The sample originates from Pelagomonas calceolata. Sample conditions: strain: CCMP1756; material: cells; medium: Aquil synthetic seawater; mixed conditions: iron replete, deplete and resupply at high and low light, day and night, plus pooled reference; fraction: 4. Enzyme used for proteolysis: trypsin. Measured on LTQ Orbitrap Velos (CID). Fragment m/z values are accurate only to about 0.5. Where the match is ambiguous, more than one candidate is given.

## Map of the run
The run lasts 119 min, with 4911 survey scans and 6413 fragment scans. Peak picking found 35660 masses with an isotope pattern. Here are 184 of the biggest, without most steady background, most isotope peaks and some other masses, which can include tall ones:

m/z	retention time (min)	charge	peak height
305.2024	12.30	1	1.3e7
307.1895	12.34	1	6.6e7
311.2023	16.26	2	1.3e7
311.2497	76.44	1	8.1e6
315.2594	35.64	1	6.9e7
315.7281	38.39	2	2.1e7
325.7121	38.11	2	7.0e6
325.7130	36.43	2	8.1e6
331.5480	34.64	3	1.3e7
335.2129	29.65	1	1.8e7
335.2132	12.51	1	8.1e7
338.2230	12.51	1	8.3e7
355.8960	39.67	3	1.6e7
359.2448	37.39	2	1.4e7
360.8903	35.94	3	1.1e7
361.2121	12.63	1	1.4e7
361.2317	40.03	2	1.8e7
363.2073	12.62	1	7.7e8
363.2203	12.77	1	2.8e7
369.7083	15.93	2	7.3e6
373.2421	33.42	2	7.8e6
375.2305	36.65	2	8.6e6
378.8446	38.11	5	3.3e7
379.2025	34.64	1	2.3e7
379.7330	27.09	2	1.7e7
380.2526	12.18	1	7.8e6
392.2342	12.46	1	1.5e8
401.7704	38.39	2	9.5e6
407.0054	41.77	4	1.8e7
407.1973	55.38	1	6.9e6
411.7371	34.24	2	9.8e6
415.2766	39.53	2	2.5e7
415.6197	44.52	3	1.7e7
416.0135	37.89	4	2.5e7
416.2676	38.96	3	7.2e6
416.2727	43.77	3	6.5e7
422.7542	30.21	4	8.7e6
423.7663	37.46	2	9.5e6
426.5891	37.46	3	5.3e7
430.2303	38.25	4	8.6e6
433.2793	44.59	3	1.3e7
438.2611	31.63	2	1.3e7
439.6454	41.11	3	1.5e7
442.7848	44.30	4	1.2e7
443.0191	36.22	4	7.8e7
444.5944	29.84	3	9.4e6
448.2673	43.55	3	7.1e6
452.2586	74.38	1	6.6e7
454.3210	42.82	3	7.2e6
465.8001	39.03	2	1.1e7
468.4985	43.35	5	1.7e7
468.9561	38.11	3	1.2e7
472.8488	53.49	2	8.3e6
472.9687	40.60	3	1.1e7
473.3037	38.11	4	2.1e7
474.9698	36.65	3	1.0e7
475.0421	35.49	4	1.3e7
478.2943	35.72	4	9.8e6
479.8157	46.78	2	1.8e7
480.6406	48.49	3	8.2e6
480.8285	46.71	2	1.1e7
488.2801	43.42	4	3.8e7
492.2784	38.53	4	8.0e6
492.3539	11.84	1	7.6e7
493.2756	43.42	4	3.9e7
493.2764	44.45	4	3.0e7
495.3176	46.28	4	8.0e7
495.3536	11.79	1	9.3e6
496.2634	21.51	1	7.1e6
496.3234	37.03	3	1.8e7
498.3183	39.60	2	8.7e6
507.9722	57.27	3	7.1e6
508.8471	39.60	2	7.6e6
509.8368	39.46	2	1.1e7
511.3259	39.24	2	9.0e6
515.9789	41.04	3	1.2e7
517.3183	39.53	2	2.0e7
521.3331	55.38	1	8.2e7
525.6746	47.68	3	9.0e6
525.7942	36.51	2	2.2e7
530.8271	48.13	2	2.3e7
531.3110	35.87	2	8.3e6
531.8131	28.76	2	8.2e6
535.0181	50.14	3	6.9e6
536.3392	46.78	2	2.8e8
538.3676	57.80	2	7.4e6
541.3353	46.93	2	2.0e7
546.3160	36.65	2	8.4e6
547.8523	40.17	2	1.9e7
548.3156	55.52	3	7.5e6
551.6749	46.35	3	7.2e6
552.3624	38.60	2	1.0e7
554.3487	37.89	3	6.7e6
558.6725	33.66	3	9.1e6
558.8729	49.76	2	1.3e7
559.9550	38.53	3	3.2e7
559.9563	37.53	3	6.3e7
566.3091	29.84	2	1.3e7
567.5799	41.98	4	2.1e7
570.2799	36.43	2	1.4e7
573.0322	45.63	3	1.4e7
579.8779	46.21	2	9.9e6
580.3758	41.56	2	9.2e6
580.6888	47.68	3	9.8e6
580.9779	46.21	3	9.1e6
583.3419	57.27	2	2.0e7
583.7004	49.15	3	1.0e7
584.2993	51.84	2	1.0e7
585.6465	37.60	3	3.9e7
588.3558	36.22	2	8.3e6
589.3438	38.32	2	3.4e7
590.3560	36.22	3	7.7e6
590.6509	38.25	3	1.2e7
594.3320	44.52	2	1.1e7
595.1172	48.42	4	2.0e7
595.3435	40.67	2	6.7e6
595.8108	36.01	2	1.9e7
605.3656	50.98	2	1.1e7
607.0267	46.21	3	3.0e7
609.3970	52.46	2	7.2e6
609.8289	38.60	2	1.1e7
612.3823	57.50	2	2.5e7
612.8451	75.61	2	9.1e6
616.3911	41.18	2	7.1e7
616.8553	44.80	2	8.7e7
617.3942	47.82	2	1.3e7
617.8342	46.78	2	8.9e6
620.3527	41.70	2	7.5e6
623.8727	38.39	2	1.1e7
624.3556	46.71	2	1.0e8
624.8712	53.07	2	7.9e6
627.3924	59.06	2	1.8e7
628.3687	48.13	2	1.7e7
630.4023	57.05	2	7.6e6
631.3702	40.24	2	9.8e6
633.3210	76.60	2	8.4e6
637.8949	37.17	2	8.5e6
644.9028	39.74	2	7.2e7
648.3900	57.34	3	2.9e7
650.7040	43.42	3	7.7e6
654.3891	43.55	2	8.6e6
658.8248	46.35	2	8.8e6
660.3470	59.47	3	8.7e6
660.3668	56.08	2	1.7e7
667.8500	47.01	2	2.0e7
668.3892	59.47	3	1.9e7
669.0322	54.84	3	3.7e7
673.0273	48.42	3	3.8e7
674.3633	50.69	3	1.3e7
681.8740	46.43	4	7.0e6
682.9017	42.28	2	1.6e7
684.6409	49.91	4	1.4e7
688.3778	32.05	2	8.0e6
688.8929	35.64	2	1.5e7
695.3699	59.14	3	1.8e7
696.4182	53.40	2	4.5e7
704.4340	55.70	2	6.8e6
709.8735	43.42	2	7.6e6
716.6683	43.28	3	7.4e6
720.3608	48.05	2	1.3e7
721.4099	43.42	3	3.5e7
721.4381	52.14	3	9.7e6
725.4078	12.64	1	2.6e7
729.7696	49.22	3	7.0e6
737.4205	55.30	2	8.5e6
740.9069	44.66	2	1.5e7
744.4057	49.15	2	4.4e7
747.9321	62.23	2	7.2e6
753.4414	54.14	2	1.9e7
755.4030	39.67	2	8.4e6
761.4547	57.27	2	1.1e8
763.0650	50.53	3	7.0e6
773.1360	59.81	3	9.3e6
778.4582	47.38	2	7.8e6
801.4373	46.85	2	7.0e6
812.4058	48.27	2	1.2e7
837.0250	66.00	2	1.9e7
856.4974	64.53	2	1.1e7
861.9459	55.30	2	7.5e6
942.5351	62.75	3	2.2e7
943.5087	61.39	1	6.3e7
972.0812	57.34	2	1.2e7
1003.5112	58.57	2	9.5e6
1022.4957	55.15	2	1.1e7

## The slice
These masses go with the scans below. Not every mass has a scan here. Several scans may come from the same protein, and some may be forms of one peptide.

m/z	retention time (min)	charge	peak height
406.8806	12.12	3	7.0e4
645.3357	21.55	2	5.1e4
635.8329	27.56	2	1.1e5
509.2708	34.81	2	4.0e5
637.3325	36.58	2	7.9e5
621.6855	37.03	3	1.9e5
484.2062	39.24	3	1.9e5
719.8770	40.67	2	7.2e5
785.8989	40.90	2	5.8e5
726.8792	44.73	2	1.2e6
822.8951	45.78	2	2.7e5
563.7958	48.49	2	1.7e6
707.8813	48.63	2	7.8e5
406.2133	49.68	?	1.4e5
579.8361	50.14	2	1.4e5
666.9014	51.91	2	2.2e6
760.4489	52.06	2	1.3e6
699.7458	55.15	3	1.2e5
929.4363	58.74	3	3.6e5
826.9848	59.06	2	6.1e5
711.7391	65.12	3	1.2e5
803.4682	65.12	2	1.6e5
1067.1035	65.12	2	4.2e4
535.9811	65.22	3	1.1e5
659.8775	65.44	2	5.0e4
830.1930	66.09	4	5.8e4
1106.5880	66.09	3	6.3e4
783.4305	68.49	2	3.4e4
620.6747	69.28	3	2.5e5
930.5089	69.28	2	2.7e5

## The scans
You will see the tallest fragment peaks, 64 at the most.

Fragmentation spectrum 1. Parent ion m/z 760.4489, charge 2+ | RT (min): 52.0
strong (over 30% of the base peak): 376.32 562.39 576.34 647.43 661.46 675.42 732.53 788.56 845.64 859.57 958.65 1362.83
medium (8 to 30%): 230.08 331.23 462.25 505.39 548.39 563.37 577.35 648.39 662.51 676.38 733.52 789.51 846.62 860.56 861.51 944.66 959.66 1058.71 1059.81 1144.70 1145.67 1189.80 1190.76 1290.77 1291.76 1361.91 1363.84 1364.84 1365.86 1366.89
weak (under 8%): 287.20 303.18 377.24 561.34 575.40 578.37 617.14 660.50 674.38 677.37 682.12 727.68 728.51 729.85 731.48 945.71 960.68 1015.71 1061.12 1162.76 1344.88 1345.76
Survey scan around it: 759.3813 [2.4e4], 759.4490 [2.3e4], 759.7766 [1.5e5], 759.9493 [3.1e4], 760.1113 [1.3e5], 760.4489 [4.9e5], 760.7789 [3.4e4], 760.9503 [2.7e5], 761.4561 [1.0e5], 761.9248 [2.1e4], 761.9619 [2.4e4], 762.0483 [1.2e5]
Assignments: 376.32 -> y(1) | 505.39 -> y(2) | 562.39 -> y(3) | 661.46 -> y(4) | 732.53 -> y(5) | 845.64 -> y(6) | 944.66 -> y(7) | 1058.71 -> y(8) | 1189.80 -> y(9) | 331.23 -> b(1) | 462.25 -> b(2) | 576.34 -> b(3) | 675.42 -> b(4) | 788.56 -> b(5) | 859.57 -> b(6) | 958.65 -> b(7) | 1015.71 -> b(8) | 1144.70 -> b(9) | 303.18 -> a(1) | 548.39 -> a(3) | 647.43 -> a(4) | 377.24 -> y(1) 13C | 563.37 -> y(3) 13C | 577.35 -> b(3) 13C | 662.51 -> y(4) 13C | 676.38 -> b(4) 13C | 733.52 -> y(5) 13C | 789.51 -> b(5) 13C | 846.62 -> y(6) 13C | 860.56 -> b(6) 13C | 945.71 -> y(7) 13C | 959.66 -> b(7) 13C | 1059.81 -> y(8) 13C | 1145.67 -> b(9) 13C | 1190.76 -> y(9) 13C
First choice: (+229.16)-TMNVIAVGEK(+229.16) (99%)

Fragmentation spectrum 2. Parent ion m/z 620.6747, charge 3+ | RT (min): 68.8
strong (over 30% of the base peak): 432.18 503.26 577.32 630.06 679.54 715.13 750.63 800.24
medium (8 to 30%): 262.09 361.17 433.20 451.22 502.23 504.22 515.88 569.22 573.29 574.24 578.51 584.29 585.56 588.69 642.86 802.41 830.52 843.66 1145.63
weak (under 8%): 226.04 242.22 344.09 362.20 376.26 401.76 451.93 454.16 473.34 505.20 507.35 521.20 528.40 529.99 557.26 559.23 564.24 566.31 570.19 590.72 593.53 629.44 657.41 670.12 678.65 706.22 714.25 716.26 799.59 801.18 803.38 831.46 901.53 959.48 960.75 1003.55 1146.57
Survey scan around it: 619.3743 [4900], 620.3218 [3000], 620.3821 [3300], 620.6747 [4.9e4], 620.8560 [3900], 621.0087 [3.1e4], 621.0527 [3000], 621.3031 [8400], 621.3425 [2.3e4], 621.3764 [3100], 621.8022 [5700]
Assignments: 262.09 -> y(2) | 361.17 -> y(3) | 432.18 -> y(4) | 503.26 -> y(5) | 830.52 -> y(8) | 959.48 -> y(9) | 529.99 -> y(10)++ | 577.32 -> b(3) | 802.41 -> b(5) | 901.53 -> b(6) | 451.22 -> b(6)++ | 515.88 -> b(7)++ | 1145.63 -> b(8) | 573.29 -> b(8)++ | 630.06 -> b(9)++ | 679.54 -> b(10)++ | 715.13 -> b(11)++ | 750.63 -> b(12)++ | 800.24 -> b(13)++ | 843.66 -> b(14)++ | 584.29 -> y(6)-H2O | 559.23 -> b(3)-H2O | 564.24 -> b(8)-H2O++ | 362.20 -> y(3) 13C | 433.20 -> y(4) 13C | 504.22 -> y(5) 13C | 578.51 -> b(3) 13C | 803.38 -> b(5) 13C | 831.46 -> y(8) 13C | 1146.57 -> b(8) 13C
First choice: (+229.16)-M(+15.99)SLPQVEDIVAAVSR (99%)

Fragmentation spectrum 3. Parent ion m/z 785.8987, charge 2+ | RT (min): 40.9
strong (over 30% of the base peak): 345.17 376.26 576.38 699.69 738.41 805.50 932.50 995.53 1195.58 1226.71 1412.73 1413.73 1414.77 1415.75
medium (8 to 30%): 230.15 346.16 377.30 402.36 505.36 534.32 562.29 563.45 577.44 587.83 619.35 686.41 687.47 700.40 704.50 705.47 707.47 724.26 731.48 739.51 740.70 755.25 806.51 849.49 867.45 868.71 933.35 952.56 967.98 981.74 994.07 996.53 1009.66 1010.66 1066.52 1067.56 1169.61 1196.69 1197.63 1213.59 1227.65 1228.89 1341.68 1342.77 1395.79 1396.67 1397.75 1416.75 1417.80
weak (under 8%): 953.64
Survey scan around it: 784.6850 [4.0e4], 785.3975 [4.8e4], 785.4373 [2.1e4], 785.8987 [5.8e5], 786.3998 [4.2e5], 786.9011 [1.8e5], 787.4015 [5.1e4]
Assignments: 376.26 -> y(1) | 505.36 -> y(2) | 576.38 -> y(3) | 704.50 -> y(4) | 805.50 -> y(5) | 952.56 -> y(6) | 1009.66 -> y(7) | 1169.61 -> y(8) | 1226.71 -> y(9) | 345.17 -> b(1) | 402.36 -> b(2) | 562.29 -> b(3) | 619.35 -> b(4) | 867.45 -> b(6) | 995.53 -> b(7) | 1066.52 -> b(8) | 1195.58 -> b(9) | 686.41 -> y(4)-H2O | 687.47 -> y(4)-NH3 | 849.49 -> b(6)-H2O | 534.32 -> a(3) | 377.30 -> y(1) 13C | 563.45 -> b(3) 13C | 577.44 -> y(3) 13C | 705.47 -> y(4) 13C | 953.64 -> y(6) 13C | 996.53 -> b(7) 13C | 1010.66 -> y(7) 13C | 1067.56 -> b(8) 13C | 1196.69 -> b(9) 13C | 1227.65 -> y(9) 13C
First choice: (+229.16)-DGC(+57.02)GFTQAEK(+229.16) (99%)

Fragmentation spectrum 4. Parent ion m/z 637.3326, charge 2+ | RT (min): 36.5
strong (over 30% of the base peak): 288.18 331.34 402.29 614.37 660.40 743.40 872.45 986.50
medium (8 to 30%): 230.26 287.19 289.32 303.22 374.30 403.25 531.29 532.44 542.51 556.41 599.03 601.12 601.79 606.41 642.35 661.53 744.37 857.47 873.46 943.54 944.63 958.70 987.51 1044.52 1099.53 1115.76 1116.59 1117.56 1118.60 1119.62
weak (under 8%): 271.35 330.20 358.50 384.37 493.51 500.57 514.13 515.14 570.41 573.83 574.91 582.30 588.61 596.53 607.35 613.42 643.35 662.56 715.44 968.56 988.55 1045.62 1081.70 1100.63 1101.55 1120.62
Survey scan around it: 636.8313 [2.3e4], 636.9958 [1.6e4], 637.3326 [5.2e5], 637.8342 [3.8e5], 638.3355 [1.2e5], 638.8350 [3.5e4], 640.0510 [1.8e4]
Assignments: 288.18 -> y(2) | 531.29 -> y(4) | 660.40 -> y(5) | 872.45 -> y(7) | 943.54 -> y(8) | 331.34 -> b(1) | 402.29 -> b(2) | 614.37 -> b(4) | 743.40 -> b(5) | 857.47 -> b(6) | 986.50 -> b(7) | 1099.53 -> b(8) | 642.35 -> y(5)-H2O | 384.37 -> b(2)-H2O | 968.56 -> b(7)-H2O | 1081.70 -> b(8)-H2O | 303.22 -> a(1) | 374.30 -> a(2) | 715.44 -> a(5) | 403.25 -> b(2) 13C | 532.44 -> y(4) 13C | 661.53 -> y(5) 13C | 744.37 -> b(5) 13C | 873.46 -> y(7) 13C | 944.63 -> y(8) 13C | 987.51 -> b(7) 13C | 1100.63 -> b(8) 13C
First choice: (+229.16)-TAPDENELR (99%)

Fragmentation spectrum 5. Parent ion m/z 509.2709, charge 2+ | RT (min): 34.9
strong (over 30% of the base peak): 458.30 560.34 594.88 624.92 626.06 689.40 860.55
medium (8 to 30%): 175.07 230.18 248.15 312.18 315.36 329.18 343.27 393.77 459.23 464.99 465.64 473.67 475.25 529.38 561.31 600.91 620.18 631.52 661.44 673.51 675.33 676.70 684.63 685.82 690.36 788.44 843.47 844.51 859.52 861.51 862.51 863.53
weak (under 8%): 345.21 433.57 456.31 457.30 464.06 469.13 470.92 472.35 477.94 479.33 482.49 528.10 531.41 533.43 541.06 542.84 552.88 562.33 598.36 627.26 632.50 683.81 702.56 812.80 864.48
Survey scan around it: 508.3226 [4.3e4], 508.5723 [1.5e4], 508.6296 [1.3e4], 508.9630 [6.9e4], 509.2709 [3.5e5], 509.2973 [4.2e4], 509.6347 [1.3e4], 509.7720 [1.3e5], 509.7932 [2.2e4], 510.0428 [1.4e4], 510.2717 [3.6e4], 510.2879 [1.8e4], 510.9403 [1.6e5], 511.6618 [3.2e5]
Assignments: 175.07 -> y(1) | 329.18 -> y(3) | 560.34 -> y(5) | 675.33 -> y(6) | 343.27 -> b(1) | 458.30 -> b(2) | 529.38 -> b(3) | 689.40 -> b(4) | 843.47 -> b(6) | 312.18 -> y(3)-NH3 | 315.36 -> a(1) | 661.44 -> a(4) | 459.23 -> b(2) 13C | 561.31 -> y(5) 13C | 690.36 -> b(4) 13C | 844.51 -> b(6) 13C
First choice: (+229.16)-IDAC(+57.02)PGR (50%) or anything else (50%)

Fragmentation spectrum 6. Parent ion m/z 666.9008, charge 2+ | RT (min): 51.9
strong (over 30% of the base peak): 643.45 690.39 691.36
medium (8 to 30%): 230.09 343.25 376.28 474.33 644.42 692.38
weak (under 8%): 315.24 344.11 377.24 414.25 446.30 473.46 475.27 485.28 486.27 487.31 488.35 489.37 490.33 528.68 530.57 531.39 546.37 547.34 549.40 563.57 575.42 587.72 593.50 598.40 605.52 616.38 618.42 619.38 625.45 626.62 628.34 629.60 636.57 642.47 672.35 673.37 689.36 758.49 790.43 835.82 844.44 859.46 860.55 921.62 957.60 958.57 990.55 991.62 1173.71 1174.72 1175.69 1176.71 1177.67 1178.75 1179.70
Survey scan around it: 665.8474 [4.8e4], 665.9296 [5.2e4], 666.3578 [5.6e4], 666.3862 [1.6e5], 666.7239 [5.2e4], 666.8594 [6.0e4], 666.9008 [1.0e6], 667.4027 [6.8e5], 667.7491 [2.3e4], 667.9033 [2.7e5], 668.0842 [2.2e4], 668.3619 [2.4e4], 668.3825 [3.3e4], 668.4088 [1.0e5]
Assignments: 376.28 -> y(1) | 489.37 -> y(2) | 546.37 -> y(3) | 643.45 -> y(4) | 758.49 -> y(5) | 859.46 -> y(6) | 990.55 -> y(7) | 343.25 -> b(1) | 474.33 -> b(2) | 575.42 -> b(3) | 690.39 -> b(4) | 844.44 -> b(6) | 957.60 -> b(7) | 625.45 -> y(4)-H2O | 672.35 -> b(4)-H2O | 315.24 -> a(1) | 377.24 -> y(1) 13C | 475.27 -> b(2) 13C | 490.33 -> y(2) 13C | 644.42 -> y(4) 13C | 673.37 -> b(4)-H2O 13C | 691.36 -> b(4) 13C | 860.55 -> y(6) 13C | 958.57 -> b(7) 13C | 991.62 -> y(7) 13C
First choice: (+229.16)-LMTDPGIK(+229.16) (99%)

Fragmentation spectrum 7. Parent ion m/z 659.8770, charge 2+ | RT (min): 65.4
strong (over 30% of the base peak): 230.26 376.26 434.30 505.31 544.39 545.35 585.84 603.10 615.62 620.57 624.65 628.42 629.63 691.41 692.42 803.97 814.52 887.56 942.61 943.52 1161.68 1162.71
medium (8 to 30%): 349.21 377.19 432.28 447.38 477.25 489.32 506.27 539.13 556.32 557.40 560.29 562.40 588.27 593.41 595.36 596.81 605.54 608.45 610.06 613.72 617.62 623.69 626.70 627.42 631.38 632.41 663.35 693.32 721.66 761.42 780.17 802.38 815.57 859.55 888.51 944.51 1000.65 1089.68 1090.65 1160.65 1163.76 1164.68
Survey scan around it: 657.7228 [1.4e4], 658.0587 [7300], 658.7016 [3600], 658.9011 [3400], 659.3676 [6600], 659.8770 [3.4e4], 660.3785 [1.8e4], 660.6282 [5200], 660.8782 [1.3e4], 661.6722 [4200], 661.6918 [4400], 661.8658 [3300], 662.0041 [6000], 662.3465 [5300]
Assignments: 432.28 -> y(4) | 628.42 -> y(6) | 814.52 -> y(7) | 942.61 -> y(9) | 434.30 -> b(2) | 505.31 -> b(3) | 691.41 -> b(4) | 887.56 -> b(6) | 1000.65 -> b(7) | 349.21 -> a(1) | 477.25 -> a(3) | 663.35 -> a(4) | 859.55 -> a(6) | 506.27 -> b(3) 13C | 692.42 -> b(4) 13C | 815.57 -> y(7) 13C | 888.51 -> b(6) 13C | 943.52 -> y(9) 13C
First choice: (+229.16)-FGAWPVLSGR (99%)

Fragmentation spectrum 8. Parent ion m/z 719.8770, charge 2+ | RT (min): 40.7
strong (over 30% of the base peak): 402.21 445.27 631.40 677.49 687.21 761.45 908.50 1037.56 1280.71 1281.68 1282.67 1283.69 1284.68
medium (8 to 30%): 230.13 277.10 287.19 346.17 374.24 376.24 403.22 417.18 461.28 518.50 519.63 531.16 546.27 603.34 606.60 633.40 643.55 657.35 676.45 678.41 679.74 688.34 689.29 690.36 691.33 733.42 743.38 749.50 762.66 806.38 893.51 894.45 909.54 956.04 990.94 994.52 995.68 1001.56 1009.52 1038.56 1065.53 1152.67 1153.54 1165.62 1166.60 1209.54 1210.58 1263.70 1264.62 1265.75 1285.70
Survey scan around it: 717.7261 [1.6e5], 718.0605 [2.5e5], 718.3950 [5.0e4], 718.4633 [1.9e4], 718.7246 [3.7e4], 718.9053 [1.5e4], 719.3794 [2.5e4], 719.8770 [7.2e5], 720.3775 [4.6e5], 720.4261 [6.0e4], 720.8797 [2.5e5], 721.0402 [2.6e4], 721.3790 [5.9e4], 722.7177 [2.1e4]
Assignments: 402.21 -> y(3) | 531.16 -> y(4) | 678.41 -> y(5) | 749.50 -> y(6) | 806.38 -> y(7) | 893.51 -> y(8) | 994.52 -> y(9) | 1065.53 -> y(10) | 1152.67 -> y(11) | 287.19 -> b(1) | 374.24 -> b(2) | 445.27 -> b(3) | 546.27 -> b(4) | 633.40 -> b(5) | 690.36 -> b(6) | 761.45 -> b(7) | 908.50 -> b(8) | 1037.56 -> b(9) | 1165.62 -> b(10) | 1264.62 -> b(11) | 743.38 -> b(7)-H2O | 346.17 -> a(2) | 733.42 -> a(7) | 1009.52 -> a(9) | 403.22 -> y(3) 13C | 691.33 -> b(6) 13C | 894.45 -> y(8) 13C | 909.54 -> b(8) 13C | 995.68 -> y(9) 13C | 1038.56 -> b(9) 13C | 1153.54 -> y(11) 13C | 1166.60 -> b(10) 13C | 1265.75 -> b(11) 13C
First choice: (+229.16)-GSATSGAFEQVR (99%)

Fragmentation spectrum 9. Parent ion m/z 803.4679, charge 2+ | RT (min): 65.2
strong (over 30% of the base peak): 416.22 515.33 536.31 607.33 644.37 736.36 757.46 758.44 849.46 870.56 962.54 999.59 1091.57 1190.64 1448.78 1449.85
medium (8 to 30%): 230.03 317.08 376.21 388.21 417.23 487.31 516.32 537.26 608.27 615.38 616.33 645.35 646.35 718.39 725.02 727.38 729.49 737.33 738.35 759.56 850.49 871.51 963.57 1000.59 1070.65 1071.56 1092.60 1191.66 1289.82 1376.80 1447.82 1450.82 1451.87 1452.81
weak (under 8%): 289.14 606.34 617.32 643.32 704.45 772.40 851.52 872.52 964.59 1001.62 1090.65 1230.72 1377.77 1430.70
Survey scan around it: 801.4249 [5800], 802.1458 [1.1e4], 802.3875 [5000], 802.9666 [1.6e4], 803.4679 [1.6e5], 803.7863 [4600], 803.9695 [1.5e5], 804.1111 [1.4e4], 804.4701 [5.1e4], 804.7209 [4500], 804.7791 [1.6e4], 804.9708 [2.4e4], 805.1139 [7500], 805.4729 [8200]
Assignments: 376.21 -> y(1) | 536.31 -> y(2) | 607.33 -> y(3) | 736.36 -> y(4) | 849.46 -> y(5) | 962.54 -> y(6) | 1091.57 -> y(7) | 1190.64 -> y(8) | 1289.82 -> y(9) | 317.08 -> b(1) | 416.22 -> b(2) | 515.33 -> b(3) | 644.37 -> b(4) | 757.46 -> b(5) | 870.56 -> b(6) | 999.59 -> b(7) | 1070.65 -> b(8) | 1230.72 -> b(9) | 718.39 -> y(4)-H2O | 289.14 -> a(1) | 388.21 -> a(2) | 487.31 -> a(3) | 729.49 -> a(5) | 417.23 -> b(2) 13C | 516.32 -> b(3) 13C | 537.26 -> y(2) 13C | 608.27 -> y(3) 13C | 645.35 -> b(4) 13C | 737.33 -> y(4) 13C | 758.44 -> b(5) 13C | 850.49 -> y(5) 13C | 871.51 -> b(6) 13C | 963.57 -> y(6) 13C | 1000.59 -> b(7) 13C | 1071.56 -> b(8) 13C | 1092.60 -> y(7) 13C | 1191.66 -> y(8) 13C
First choice: (+229.16)-SVVELLEAC(+57.02)K(+229.16) (99%)

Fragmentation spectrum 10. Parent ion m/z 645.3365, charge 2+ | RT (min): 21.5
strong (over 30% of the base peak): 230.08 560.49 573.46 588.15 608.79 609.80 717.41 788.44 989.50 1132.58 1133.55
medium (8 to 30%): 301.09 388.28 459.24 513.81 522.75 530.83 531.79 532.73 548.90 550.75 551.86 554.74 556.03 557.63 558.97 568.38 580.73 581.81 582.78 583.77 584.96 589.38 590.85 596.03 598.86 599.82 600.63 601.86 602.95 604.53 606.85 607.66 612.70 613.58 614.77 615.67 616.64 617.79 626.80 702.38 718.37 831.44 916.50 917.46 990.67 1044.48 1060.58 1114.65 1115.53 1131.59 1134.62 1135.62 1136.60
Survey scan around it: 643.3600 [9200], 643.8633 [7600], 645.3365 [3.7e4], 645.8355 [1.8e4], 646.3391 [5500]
Assignments: 573.46 -> y(5) | 702.38 -> y(6) | 831.44 -> y(7) | 989.50 -> y(9) | 388.28 -> b(2) | 459.24 -> b(3) | 717.41 -> b(5) | 788.44 -> b(6) | 916.50 -> b(7) | 1044.48 -> b(8) | 1115.53 -> b(9) | 718.37 -> b(5) 13C | 917.46 -> b(7) 13C | 990.67 -> y(9) 13C
First choice: (+229.16)-ASAEEAQQAR (99%)

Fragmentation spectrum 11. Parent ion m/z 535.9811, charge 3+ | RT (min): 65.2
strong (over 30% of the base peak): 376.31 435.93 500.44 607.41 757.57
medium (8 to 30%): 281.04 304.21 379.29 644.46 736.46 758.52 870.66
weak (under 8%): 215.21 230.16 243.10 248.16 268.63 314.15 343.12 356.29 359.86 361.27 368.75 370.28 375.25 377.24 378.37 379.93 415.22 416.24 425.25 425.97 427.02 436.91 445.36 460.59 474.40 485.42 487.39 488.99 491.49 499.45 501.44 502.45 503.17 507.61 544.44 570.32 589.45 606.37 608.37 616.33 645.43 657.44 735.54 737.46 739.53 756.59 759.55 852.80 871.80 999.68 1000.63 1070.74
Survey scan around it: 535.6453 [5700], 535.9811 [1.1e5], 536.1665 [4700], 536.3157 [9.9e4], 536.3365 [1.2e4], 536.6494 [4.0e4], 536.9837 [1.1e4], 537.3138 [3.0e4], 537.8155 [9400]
Same neutral mass as scan 9, in a different charge state and at about the same time. Recurring here: scan 9's b(4), b(5), b(6), b(7), b(8), y(1), y(3) and y(4).
Assignments: 376.31 -> y(1) | 268.63 -> y(2)++ | 607.41 -> y(3) | 304.21 -> y(3)++ | 736.46 -> y(4) | 368.75 -> y(4)++ | 425.25 -> y(5)++ | 416.24 -> b(2) | 644.46 -> b(4) | 757.57 -> b(5) | 379.29 -> b(5)++ | 870.66 -> b(6) | 435.93 -> b(6)++ | 999.68 -> b(7) | 500.44 -> b(7)++ | 1070.74 -> b(8) | 427.02 -> b(6)-H2O++ | 491.49 -> b(7)-H2O++ | 377.24 -> y(1) 13C | 608.37 -> y(3) 13C | 737.46 -> y(4) 13C | 758.52 -> b(5) 13C | 871.80 -> b(6) 13C | 1000.63 -> b(7) 13C
First choice: (+229.16)-SVVELLEAC(+57.02)K(+229.16) (99%)

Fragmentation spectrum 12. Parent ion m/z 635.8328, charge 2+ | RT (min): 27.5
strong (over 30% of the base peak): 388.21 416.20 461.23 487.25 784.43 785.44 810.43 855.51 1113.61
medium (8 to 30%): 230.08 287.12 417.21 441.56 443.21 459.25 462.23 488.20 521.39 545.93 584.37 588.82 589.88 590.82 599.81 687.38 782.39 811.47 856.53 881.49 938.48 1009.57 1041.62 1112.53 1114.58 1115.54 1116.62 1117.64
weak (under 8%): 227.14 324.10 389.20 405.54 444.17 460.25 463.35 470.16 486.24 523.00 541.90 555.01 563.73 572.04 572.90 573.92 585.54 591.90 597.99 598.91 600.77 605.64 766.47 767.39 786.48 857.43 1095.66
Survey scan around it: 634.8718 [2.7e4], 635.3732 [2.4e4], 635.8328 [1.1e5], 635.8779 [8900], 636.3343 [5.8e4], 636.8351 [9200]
Assignments: 461.23 -> y(5) | 687.38 -> y(7) | 784.43 -> y(8) | 855.51 -> y(9) | 287.12 -> b(1) | 416.20 -> b(2) | 487.25 -> b(3) | 584.37 -> b(4) | 810.43 -> b(6) | 881.49 -> b(7) | 938.48 -> b(8) | 1009.57 -> b(9) | 443.21 -> y(5)-H2O | 766.47 -> y(8)-H2O | 767.39 -> y(8)-NH3 | 388.21 -> a(2) | 459.25 -> a(3) | 782.39 -> a(6) | 417.21 -> b(2) 13C | 462.23 -> y(5) 13C | 488.20 -> b(3) 13C | 585.54 -> b(4) 13C | 785.44 -> y(8) 13C | 811.47 -> b(6) 13C | 856.53 -> y(9) 13C
First choice: (+229.16)-GEAPPEAGASR (99%)

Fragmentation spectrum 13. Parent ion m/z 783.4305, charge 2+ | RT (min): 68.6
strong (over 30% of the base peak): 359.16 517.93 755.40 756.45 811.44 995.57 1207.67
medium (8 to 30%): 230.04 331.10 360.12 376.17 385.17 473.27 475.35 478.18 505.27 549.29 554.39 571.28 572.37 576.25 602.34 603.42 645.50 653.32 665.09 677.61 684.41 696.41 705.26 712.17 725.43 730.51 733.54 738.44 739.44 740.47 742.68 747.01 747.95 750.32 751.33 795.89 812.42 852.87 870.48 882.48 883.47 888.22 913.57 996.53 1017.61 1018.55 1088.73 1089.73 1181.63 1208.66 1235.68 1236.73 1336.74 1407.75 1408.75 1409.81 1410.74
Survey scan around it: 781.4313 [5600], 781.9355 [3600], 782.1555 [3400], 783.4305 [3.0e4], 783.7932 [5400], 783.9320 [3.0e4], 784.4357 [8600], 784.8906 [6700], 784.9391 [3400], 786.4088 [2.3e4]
Assignments: 359.16 -> y(3) | 571.28 -> y(5) | 684.41 -> y(6) | 755.40 -> y(7) | 870.48 -> y(8) | 1017.61 -> y(9) | 1088.73 -> y(10) | 1235.68 -> y(11) | 331.10 -> b(1) | 478.18 -> b(2) | 549.29 -> b(3) | 696.41 -> b(4) | 811.44 -> b(5) | 882.48 -> b(6) | 995.57 -> b(7) | 1207.67 -> b(9) | 738.44 -> y(7)-NH3 | 360.12 -> y(3) 13C | 572.37 -> y(5) 13C | 756.45 -> y(7) 13C | 812.42 -> b(5) 13C | 883.47 -> b(6) 13C | 996.53 -> b(7) 13C | 1018.55 -> y(9) 13C | 1208.66 -> b(9) 13C | 1236.73 -> y(11) 13C
First choice: (+229.16)-TFAFDALPDALR (99%)

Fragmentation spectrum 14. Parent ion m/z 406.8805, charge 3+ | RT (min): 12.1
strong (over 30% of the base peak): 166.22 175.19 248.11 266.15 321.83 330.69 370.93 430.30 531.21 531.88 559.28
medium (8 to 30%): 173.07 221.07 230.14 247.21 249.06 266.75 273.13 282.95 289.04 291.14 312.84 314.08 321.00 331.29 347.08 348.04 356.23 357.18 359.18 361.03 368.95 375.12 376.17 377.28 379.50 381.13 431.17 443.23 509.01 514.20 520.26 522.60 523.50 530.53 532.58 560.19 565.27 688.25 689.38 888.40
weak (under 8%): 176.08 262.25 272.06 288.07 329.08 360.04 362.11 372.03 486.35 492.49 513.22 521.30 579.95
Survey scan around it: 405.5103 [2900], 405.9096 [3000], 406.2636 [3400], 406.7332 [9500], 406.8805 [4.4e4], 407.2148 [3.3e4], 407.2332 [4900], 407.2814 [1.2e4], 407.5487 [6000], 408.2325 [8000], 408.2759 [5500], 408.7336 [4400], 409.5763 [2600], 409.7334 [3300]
Assignments: 175.19 -> y(1) | 166.22 -> y(2)++ | 266.15 -> y(4)++ | 330.69 -> y(5)++ | 221.07 -> y(5)+++ | 359.18 -> b(1) | 430.30 -> b(2) | 559.28 -> b(3) | 688.25 -> b(4) | 888.40 -> b(6) | 522.60 -> b(7)++ | 443.23 -> y(3)-NH3 | 513.22 -> y(4)-H2O | 331.29 -> y(2) or a(1) | 531.21 -> y(4) or a(3) | 560.19 -> b(3) 13C | 689.38 -> b(4) 13C
First choice: (+229.16)-EAEEAERR (99%)

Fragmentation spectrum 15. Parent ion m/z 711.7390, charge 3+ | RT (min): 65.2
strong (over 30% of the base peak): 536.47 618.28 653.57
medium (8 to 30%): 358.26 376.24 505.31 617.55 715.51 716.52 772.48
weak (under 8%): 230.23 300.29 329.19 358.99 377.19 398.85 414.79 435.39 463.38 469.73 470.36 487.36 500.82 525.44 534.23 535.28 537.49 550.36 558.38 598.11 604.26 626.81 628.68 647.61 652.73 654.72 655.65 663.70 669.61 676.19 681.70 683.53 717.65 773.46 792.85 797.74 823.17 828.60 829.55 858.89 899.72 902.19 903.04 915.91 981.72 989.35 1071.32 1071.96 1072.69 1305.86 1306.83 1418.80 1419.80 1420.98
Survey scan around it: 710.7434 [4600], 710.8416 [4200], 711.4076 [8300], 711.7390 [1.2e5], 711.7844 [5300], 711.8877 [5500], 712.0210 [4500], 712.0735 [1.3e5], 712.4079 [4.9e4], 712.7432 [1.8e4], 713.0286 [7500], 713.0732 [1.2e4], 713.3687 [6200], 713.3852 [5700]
Assignments: 376.24 -> y(1) | 505.31 -> y(2) | 715.51 -> y(4) | 828.60 -> y(5) | 899.72 -> y(6) | 681.70 -> y(10)++ | 558.38 -> b(4) | 772.48 -> b(6) | 500.82 -> b(8)++ | 536.47 -> b(9)++ | 617.55 -> b(10)++ | 653.57 -> b(11)++ | 1418.80 -> b(12) | 358.26 -> y(1)-H2O or y(4)++ | 377.19 -> y(1) 13C | 773.46 -> b(6) 13C | 829.55 -> y(5) 13C | 1419.80 -> b(12) 13C
First choice: (+229.16)-VTGADVPMAYAIPLEK(+229.16) (99%)

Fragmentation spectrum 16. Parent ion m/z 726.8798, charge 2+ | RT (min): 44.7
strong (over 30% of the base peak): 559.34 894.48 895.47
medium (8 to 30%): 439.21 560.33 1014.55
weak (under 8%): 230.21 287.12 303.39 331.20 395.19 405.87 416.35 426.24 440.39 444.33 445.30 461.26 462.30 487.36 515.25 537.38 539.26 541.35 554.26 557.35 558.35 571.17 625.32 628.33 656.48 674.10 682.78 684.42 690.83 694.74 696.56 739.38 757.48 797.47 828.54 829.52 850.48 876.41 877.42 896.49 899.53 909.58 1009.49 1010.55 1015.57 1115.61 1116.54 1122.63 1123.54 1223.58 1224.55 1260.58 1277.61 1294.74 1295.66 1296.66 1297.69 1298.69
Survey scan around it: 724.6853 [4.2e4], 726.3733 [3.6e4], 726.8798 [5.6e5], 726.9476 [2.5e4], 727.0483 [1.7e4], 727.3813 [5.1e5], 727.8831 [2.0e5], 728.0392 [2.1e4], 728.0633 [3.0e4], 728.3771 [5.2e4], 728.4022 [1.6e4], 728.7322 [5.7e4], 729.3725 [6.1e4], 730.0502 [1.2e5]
Assignments: 439.21 -> y(3) | 554.26 -> y(4) | 894.48 -> y(8) | 1009.49 -> y(9) | 1122.63 -> y(10) | 331.20 -> b(1) | 444.33 -> b(2) | 559.34 -> b(3) | 757.48 -> b(5) | 828.54 -> b(6) | 899.53 -> b(7) | 1014.55 -> b(8) | 1115.61 -> b(9) | 876.41 -> y(8)-H2O | 541.35 -> b(3)-H2O | 739.38 -> b(5)-H2O | 628.33 -> a(4) | 440.39 -> y(3) 13C | 445.30 -> b(2) 13C | 560.33 -> b(3) 13C | 829.52 -> b(6) 13C | 895.47 -> y(8) 13C | 1010.55 -> y(9) 13C | 1015.57 -> b(8) 13C | 1116.54 -> b(9) 13C | 1123.54 -> y(10) 13C
First choice: (+229.16)-TIDPTAADTYR (99%)

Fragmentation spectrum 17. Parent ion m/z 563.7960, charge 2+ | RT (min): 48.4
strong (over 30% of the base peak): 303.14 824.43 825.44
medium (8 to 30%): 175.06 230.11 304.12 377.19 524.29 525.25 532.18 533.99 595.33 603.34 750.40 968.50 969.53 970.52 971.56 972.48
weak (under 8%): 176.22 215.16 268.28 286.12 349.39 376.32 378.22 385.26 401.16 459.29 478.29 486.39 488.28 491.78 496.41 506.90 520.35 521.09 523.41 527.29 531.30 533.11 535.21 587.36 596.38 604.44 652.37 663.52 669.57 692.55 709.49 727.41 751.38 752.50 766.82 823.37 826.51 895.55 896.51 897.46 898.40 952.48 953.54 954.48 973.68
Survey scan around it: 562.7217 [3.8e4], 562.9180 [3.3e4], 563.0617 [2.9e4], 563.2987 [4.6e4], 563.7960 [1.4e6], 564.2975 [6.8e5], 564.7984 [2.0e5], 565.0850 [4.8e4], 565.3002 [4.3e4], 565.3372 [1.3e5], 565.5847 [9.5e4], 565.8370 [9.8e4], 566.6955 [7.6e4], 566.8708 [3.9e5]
Assignments: 175.06 -> y(1) | 303.14 -> y(3) | 532.18 -> y(6) | 603.34 -> y(7) | 750.40 -> y(8) | 377.19 -> b(1) | 524.29 -> b(2) | 595.33 -> b(3) | 652.37 -> b(4) | 709.49 -> b(5) | 824.43 -> b(6) | 895.55 -> b(7) | 952.48 -> b(8) | 215.16 -> y(2)-NH3 | 286.12 -> y(3)-NH3 | 401.16 -> y(4)-NH3 | 378.22 -> b(1) 13C | 533.11 -> y(6) 13C | 596.38 -> b(3) 13C | 604.44 -> y(7) 13C | 751.38 -> y(8) 13C | 825.44 -> b(6) 13C | 896.51 -> b(7) 13C | 953.54 -> b(8) 13C
First choice: (+229.16)-FFAGGDAGR (99%)

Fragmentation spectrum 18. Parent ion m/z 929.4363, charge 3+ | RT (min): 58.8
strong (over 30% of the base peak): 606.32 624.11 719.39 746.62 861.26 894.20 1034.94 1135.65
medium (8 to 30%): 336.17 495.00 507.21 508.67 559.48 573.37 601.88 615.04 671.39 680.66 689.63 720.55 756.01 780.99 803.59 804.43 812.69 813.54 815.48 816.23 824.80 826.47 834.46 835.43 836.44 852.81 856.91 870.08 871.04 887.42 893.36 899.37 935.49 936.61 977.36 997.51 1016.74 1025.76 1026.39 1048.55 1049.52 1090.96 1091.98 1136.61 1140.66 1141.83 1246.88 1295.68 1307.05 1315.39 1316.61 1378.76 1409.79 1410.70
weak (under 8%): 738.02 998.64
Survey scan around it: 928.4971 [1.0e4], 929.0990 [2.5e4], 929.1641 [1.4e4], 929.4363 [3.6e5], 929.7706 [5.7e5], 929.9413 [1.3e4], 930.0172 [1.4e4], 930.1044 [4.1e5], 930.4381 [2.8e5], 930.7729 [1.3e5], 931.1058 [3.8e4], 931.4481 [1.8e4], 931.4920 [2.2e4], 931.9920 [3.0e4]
Assignments: 507.21 -> y(4) | 606.32 -> y(5) | 719.39 -> y(6) | 834.46 -> y(7) | 935.49 -> y(8) | 1048.55 -> y(9) | 1135.65 -> y(10) | 1295.68 -> y(11) | 1409.79 -> y(12) | 671.39 -> b(4) | 336.17 -> b(4)++ | 887.42 -> b(6) | 573.37 -> b(8)++ | 624.11 -> b(9)++ | 689.63 -> b(10)++ | 746.62 -> b(11)++ | 826.47 -> b(12)++ | 870.08 -> b(13)++ | 1034.94 -> b(16)++ | 1090.96 -> b(17)++ | 1140.66 -> b(18)++ | 720.55 -> y(6) 13C | 835.43 -> y(7) 13C | 1049.52 -> y(9) 13C | 1136.61 -> y(10) 13C | 1410.70 -> y(12) 13C
First choice: (+229.16)-GRLDESEETMNC(+57.02)SLTDIVC(+57.02)TAR (99%)

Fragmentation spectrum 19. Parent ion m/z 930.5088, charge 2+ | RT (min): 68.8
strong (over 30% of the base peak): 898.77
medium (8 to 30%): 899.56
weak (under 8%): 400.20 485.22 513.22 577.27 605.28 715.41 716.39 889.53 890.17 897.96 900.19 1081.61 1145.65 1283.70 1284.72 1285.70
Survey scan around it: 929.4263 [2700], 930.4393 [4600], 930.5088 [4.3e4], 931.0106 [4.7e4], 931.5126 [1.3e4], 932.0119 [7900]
Assignments: 715.41 -> y(7) | 1283.70 -> y(12) | 577.27 -> b(3) | 1145.65 -> b(8) | 716.39 -> y(7) 13C | 1284.72 -> y(12) 13C
First choice: (+229.16)-M(+15.99)SLPQVEDIVAAVSR (60%) or anything else (40%)

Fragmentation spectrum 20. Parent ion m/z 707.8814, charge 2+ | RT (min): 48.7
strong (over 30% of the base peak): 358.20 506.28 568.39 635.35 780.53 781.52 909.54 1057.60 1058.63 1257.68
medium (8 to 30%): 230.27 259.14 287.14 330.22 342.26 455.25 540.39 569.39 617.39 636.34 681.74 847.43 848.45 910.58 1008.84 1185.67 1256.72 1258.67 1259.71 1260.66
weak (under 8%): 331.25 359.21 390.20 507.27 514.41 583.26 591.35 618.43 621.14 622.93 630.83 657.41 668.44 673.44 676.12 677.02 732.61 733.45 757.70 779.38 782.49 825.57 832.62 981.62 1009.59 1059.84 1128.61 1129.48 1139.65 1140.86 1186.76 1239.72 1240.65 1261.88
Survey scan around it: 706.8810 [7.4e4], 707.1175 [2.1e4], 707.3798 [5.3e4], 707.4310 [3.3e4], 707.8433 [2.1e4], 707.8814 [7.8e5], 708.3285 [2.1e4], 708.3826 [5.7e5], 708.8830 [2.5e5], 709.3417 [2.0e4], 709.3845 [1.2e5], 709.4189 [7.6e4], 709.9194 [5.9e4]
Assignments: 506.28 -> y(4) | 635.35 -> y(5) | 847.43 -> y(7) | 1057.60 -> y(9) | 1128.61 -> y(10) | 287.14 -> b(1) | 358.20 -> b(2) | 455.25 -> b(3) | 568.39 -> b(4) | 780.53 -> b(6) | 909.54 -> b(7) | 1139.65 -> b(9) | 1240.65 -> b(10) | 390.20 -> y(3)-NH3 | 617.39 -> y(5)-H2O | 733.45 -> y(6)-NH3 | 330.22 -> a(2) | 540.39 -> a(4) | 259.14 -> a(1) or y(2)-NH3 | 359.21 -> b(2) 13C | 507.27 -> y(4) 13C | 569.39 -> b(4) 13C | 618.43 -> y(5)-H2O 13C | 636.34 -> y(5) 13C | 781.52 -> b(6) 13C | 848.45 -> y(7) 13C | 910.58 -> b(7) 13C | 1058.63 -> y(9) 13C | 1129.48 -> y(10) 13C
First choice: (+229.16)-GAPLPDEVMTR (99%)

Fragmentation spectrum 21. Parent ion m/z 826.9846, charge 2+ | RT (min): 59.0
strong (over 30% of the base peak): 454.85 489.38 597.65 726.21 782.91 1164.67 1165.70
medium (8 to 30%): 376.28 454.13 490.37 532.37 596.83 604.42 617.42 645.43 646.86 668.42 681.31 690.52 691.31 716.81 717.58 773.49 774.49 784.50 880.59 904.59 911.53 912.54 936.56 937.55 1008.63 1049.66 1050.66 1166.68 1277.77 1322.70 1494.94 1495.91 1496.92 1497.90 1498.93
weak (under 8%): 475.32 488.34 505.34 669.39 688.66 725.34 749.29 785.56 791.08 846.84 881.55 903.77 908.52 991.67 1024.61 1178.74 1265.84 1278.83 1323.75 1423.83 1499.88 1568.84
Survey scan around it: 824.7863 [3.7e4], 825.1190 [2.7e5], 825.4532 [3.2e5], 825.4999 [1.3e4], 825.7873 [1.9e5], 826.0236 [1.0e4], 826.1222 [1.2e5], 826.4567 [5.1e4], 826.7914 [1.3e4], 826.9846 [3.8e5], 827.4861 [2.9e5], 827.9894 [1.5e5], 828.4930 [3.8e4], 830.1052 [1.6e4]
Assignments: 376.28 -> y(1) | 489.38 -> y(2) | 604.42 -> y(3) | 717.58 -> y(4) | 880.59 -> y(5) | 1008.63 -> y(6) | 1178.74 -> y(8) | 1265.84 -> y(9) | 1322.70 -> y(10) | 475.32 -> b(3) | 532.37 -> b(4) | 645.43 -> b(5) | 773.49 -> b(6) | 936.56 -> b(7) | 1049.66 -> b(8) | 1164.67 -> b(9) | 1277.77 -> b(10) | 991.67 -> y(6)-NH3 | 617.42 -> a(5) | 908.52 -> a(7) | 490.37 -> y(2) 13C | 774.49 -> b(6) 13C | 881.55 -> y(5) 13C | 937.55 -> b(7) 13C | 1165.70 -> b(9) 13C | 1278.83 -> b(10) 13C | 1323.75 -> y(10) 13C
First choice: (+229.16)-TGSGLQYLDLK(+229.16) (99%)

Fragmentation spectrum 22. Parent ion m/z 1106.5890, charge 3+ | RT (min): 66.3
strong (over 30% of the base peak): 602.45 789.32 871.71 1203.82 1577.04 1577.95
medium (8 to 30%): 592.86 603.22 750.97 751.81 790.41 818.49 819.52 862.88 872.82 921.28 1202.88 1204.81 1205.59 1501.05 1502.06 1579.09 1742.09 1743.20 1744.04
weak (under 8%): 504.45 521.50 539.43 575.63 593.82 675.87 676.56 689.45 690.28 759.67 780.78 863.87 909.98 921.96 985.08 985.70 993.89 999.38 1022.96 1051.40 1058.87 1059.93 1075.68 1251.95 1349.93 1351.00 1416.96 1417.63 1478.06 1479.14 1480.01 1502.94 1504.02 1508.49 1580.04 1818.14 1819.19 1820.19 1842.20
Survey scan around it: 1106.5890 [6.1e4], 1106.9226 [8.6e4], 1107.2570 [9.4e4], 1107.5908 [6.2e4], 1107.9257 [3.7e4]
Assignments: 504.45 -> y(2) | 575.63 -> y(3) | 1203.82 -> y(9) | 602.45 -> y(9)++ | 1501.05 -> y(12) | 750.97 -> y(12)++ | 1742.09 -> y(15) | 871.71 -> y(15)++ | 921.28 -> y(16)++ | 985.08 -> y(17)++ | 689.45 -> b(5) | 818.49 -> b(6) | 1349.93 -> b(11) | 1478.06 -> b(12) | 1577.04 -> b(13) | 1818.14 -> b(16) | 1022.96 -> b(18)++ | 862.88 -> y(15)-H2O++ | 1075.68 -> a(9) | 789.32 -> y(5) or b(13)++ | 690.28 -> b(5) 13C | 819.52 -> b(6) 13C | 1204.81 -> y(9) 13C | 1351.00 -> b(11) 13C | 1479.14 -> b(12) 13C | 1502.06 -> y(12) 13C | 1577.95 -> b(13) 13C | 1743.20 -> y(15) 13C | 1819.19 -> b(16) 13C
First choice: (+229.16)-ASLGMEPSTVFQVPGSPEAPPGYTLAQK(+229.16) (90%)

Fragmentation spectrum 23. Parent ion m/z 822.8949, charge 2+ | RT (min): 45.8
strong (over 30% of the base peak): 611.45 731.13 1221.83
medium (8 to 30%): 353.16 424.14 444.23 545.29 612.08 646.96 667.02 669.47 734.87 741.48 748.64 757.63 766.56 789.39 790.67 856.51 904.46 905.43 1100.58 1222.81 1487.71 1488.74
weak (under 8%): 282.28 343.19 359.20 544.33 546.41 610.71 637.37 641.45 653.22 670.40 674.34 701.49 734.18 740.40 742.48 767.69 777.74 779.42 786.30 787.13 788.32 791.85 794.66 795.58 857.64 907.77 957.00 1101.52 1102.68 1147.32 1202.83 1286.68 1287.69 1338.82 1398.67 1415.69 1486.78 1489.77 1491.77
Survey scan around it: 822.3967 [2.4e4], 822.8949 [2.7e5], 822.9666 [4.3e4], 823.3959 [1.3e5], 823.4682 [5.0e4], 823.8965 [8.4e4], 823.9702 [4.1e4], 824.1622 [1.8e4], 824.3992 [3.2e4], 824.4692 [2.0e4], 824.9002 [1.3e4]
Assignments: 670.40 -> y(3) | 741.48 -> y(4) | 856.51 -> y(5) | 1100.58 -> y(7) | 1286.68 -> y(9) | 359.20 -> b(1) | 545.29 -> b(3) | 674.34 -> b(4) | 789.39 -> b(5) | 904.46 -> b(6) | 667.02 -> b(8)++ | 748.64 -> b(9)++ | 546.41 -> b(3) 13C | 742.48 -> y(4) 13C | 857.64 -> y(5) 13C | 905.43 -> b(6) 13C | 1101.52 -> y(7) 13C
First choice: (+229.16)-EADEDDAK(+229.16)YM (99%)

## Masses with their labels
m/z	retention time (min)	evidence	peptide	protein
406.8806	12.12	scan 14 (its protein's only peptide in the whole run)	(+229.16)-EAEEAERR	Uncharacterized protein (A0A7S4E8R7) (rests on one peptide)
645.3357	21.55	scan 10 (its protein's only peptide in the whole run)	(+229.16)-ASAEEAQQAR	Cilia- and flagella-associated protein 99 (A0A7S3ZRB6) (rests on one peptide)
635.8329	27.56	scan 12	(+229.16)-GEAPPEAGASR	Uncharacterized protein (A0A7S4A3T9)
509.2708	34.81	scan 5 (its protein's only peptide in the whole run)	(+229.16)-IDAC(+57.02)PGR (uncertain)	cox2, if the peptide is right (rests on one peptide)
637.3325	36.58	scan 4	(+229.16)-TAPDENELR	Uncharacterized protein (A0A7S4A3T9)
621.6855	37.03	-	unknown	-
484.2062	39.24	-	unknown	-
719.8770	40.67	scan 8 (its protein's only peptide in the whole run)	(+229.16)-GSATSGAFEQVR	Mitochondrial import inner membrane translocase subunit TIM17 (A0A8J2SJP6) (rests on one peptide)
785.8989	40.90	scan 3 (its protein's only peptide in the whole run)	(+229.16)-DGC(+57.02)GFTQAEK(+229.16)	DUF1275 domain-containing protein (A0A8J2S9S5) (rests on one peptide)
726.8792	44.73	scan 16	(+229.16)-TIDPTAADTYR	Aconitate hydratase B (A0A7S3ZSJ6)
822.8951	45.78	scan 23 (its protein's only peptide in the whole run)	(+229.16)-EADEDDAK(+229.16)YM	Uncharacterized protein (A0A8J2S5N3) (rests on one peptide)
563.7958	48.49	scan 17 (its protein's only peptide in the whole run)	(+229.16)-FFAGGDAGR	Steroid 5-alpha reductase C-terminal domain-containing protein (A0A8J2SIE1) (rests on one peptide)
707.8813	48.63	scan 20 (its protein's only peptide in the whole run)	(+229.16)-GAPLPDEVMTR	Uncharacterized protein (A0A8J2X437) (rests on one peptide)
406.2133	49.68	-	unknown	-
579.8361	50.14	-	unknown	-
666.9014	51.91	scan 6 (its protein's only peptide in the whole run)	(+229.16)-LMTDPGIK(+229.16)	Sugar phosphate transporter domain-containing protein (A0A8J2SAQ8) (rests on one peptide)
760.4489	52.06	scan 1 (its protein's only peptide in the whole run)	(+229.16)-TMNVIAVGEK(+229.16)	ATP synthase subunit gamma, mitochondrial (A0A7S3ZKM2) (rests on one peptide)
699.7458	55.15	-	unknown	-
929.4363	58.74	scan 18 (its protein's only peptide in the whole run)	(+229.16)-GRLDESEETMNC(+57.02)SLTDIVC(+57.02)TAR	Small nuclear ribonucleoprotein Sm D3 (A0A8J2SMY3) (rests on one peptide)
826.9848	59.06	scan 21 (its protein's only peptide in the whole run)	(+229.16)-TGSGLQYLDLK(+229.16)	peptidylprolyl isomerase (A0A8J2SYW3) (rests on one peptide)
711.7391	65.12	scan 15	(+229.16)-VTGADVPMAYAIPLEK(+229.16)	Pyruvate dehydrogenase E1 component subunit beta (A0A7S4E516)
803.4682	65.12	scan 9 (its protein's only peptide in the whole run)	(+229.16)-SVVELLEAC(+57.02)K(+229.16)	NADH dehydrogenase [ubiquinone] flavoprotein 2, mitochondrial (A0A7S4E2R0) (rests on one peptide)
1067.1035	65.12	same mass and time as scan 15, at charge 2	(+229.16)-VTGADVPMAYAIPLEK(+229.16)	Pyruvate dehydrogenase E1 component subunit beta (A0A7S4E516)
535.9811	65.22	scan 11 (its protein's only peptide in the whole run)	(+229.16)-SVVELLEAC(+57.02)K(+229.16)	NADH dehydrogenase [ubiquinone] flavoprotein 2, mitochondrial (A0A7S4E2R0) (rests on one peptide)
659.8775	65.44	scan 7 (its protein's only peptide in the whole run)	(+229.16)-FGAWPVLSGR	Uncharacterized protein (A0A7S4EAQ9) (rests on one peptide)
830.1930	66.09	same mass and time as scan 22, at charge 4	(+229.16)-ASLGMEPSTVFQVPGSPEAPPGYTLAQK(+229.16)	Aconitate hydratase B (A0A7S3ZSJ6)
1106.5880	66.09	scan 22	(+229.16)-ASLGMEPSTVFQVPGSPEAPPGYTLAQK(+229.16)	Aconitate hydratase B (A0A7S3ZSJ6)
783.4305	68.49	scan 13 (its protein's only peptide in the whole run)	(+229.16)-TFAFDALPDALR	Enoyl reductase (ER) domain-containing protein (A0A8J2S328) (rests on one peptide)
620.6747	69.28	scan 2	(+229.16)-M(+15.99)SLPQVEDIVAAVSR	Pyruvate dehydrogenase E1 component subunit beta (A0A7S4E516)
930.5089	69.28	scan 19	(+229.16)-M(+15.99)SLPQVEDIVAAVSR (uncertain)	Pyruvate dehydrogenase E1 component subunit beta (A0A7S4E516), if the peptide is right

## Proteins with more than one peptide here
- Scans 2 and 15: 2 peptides of Pyruvate dehydrogenase E1 component subunit beta (PCAL00307_LOCUS6309, A0A7S4E516). These scans cover residues 321-351 of its 361 residues. Scan 19 may belong here too.
- Scans 4 and 12: 2 peptides of Uncharacterized protein (PCAL00307_LOCUS17592, A0A7S4A3T9). These scans cover residues 37-45 and 145-155 of its 205 residues.
- Scans 16 and 22: 2 peptides of Aconitate hydratase B (PCAL00307_LOCUS7771, A0A7S3ZSJ6). These scans cover residues 395-422 and 867-877 of its 908 residues.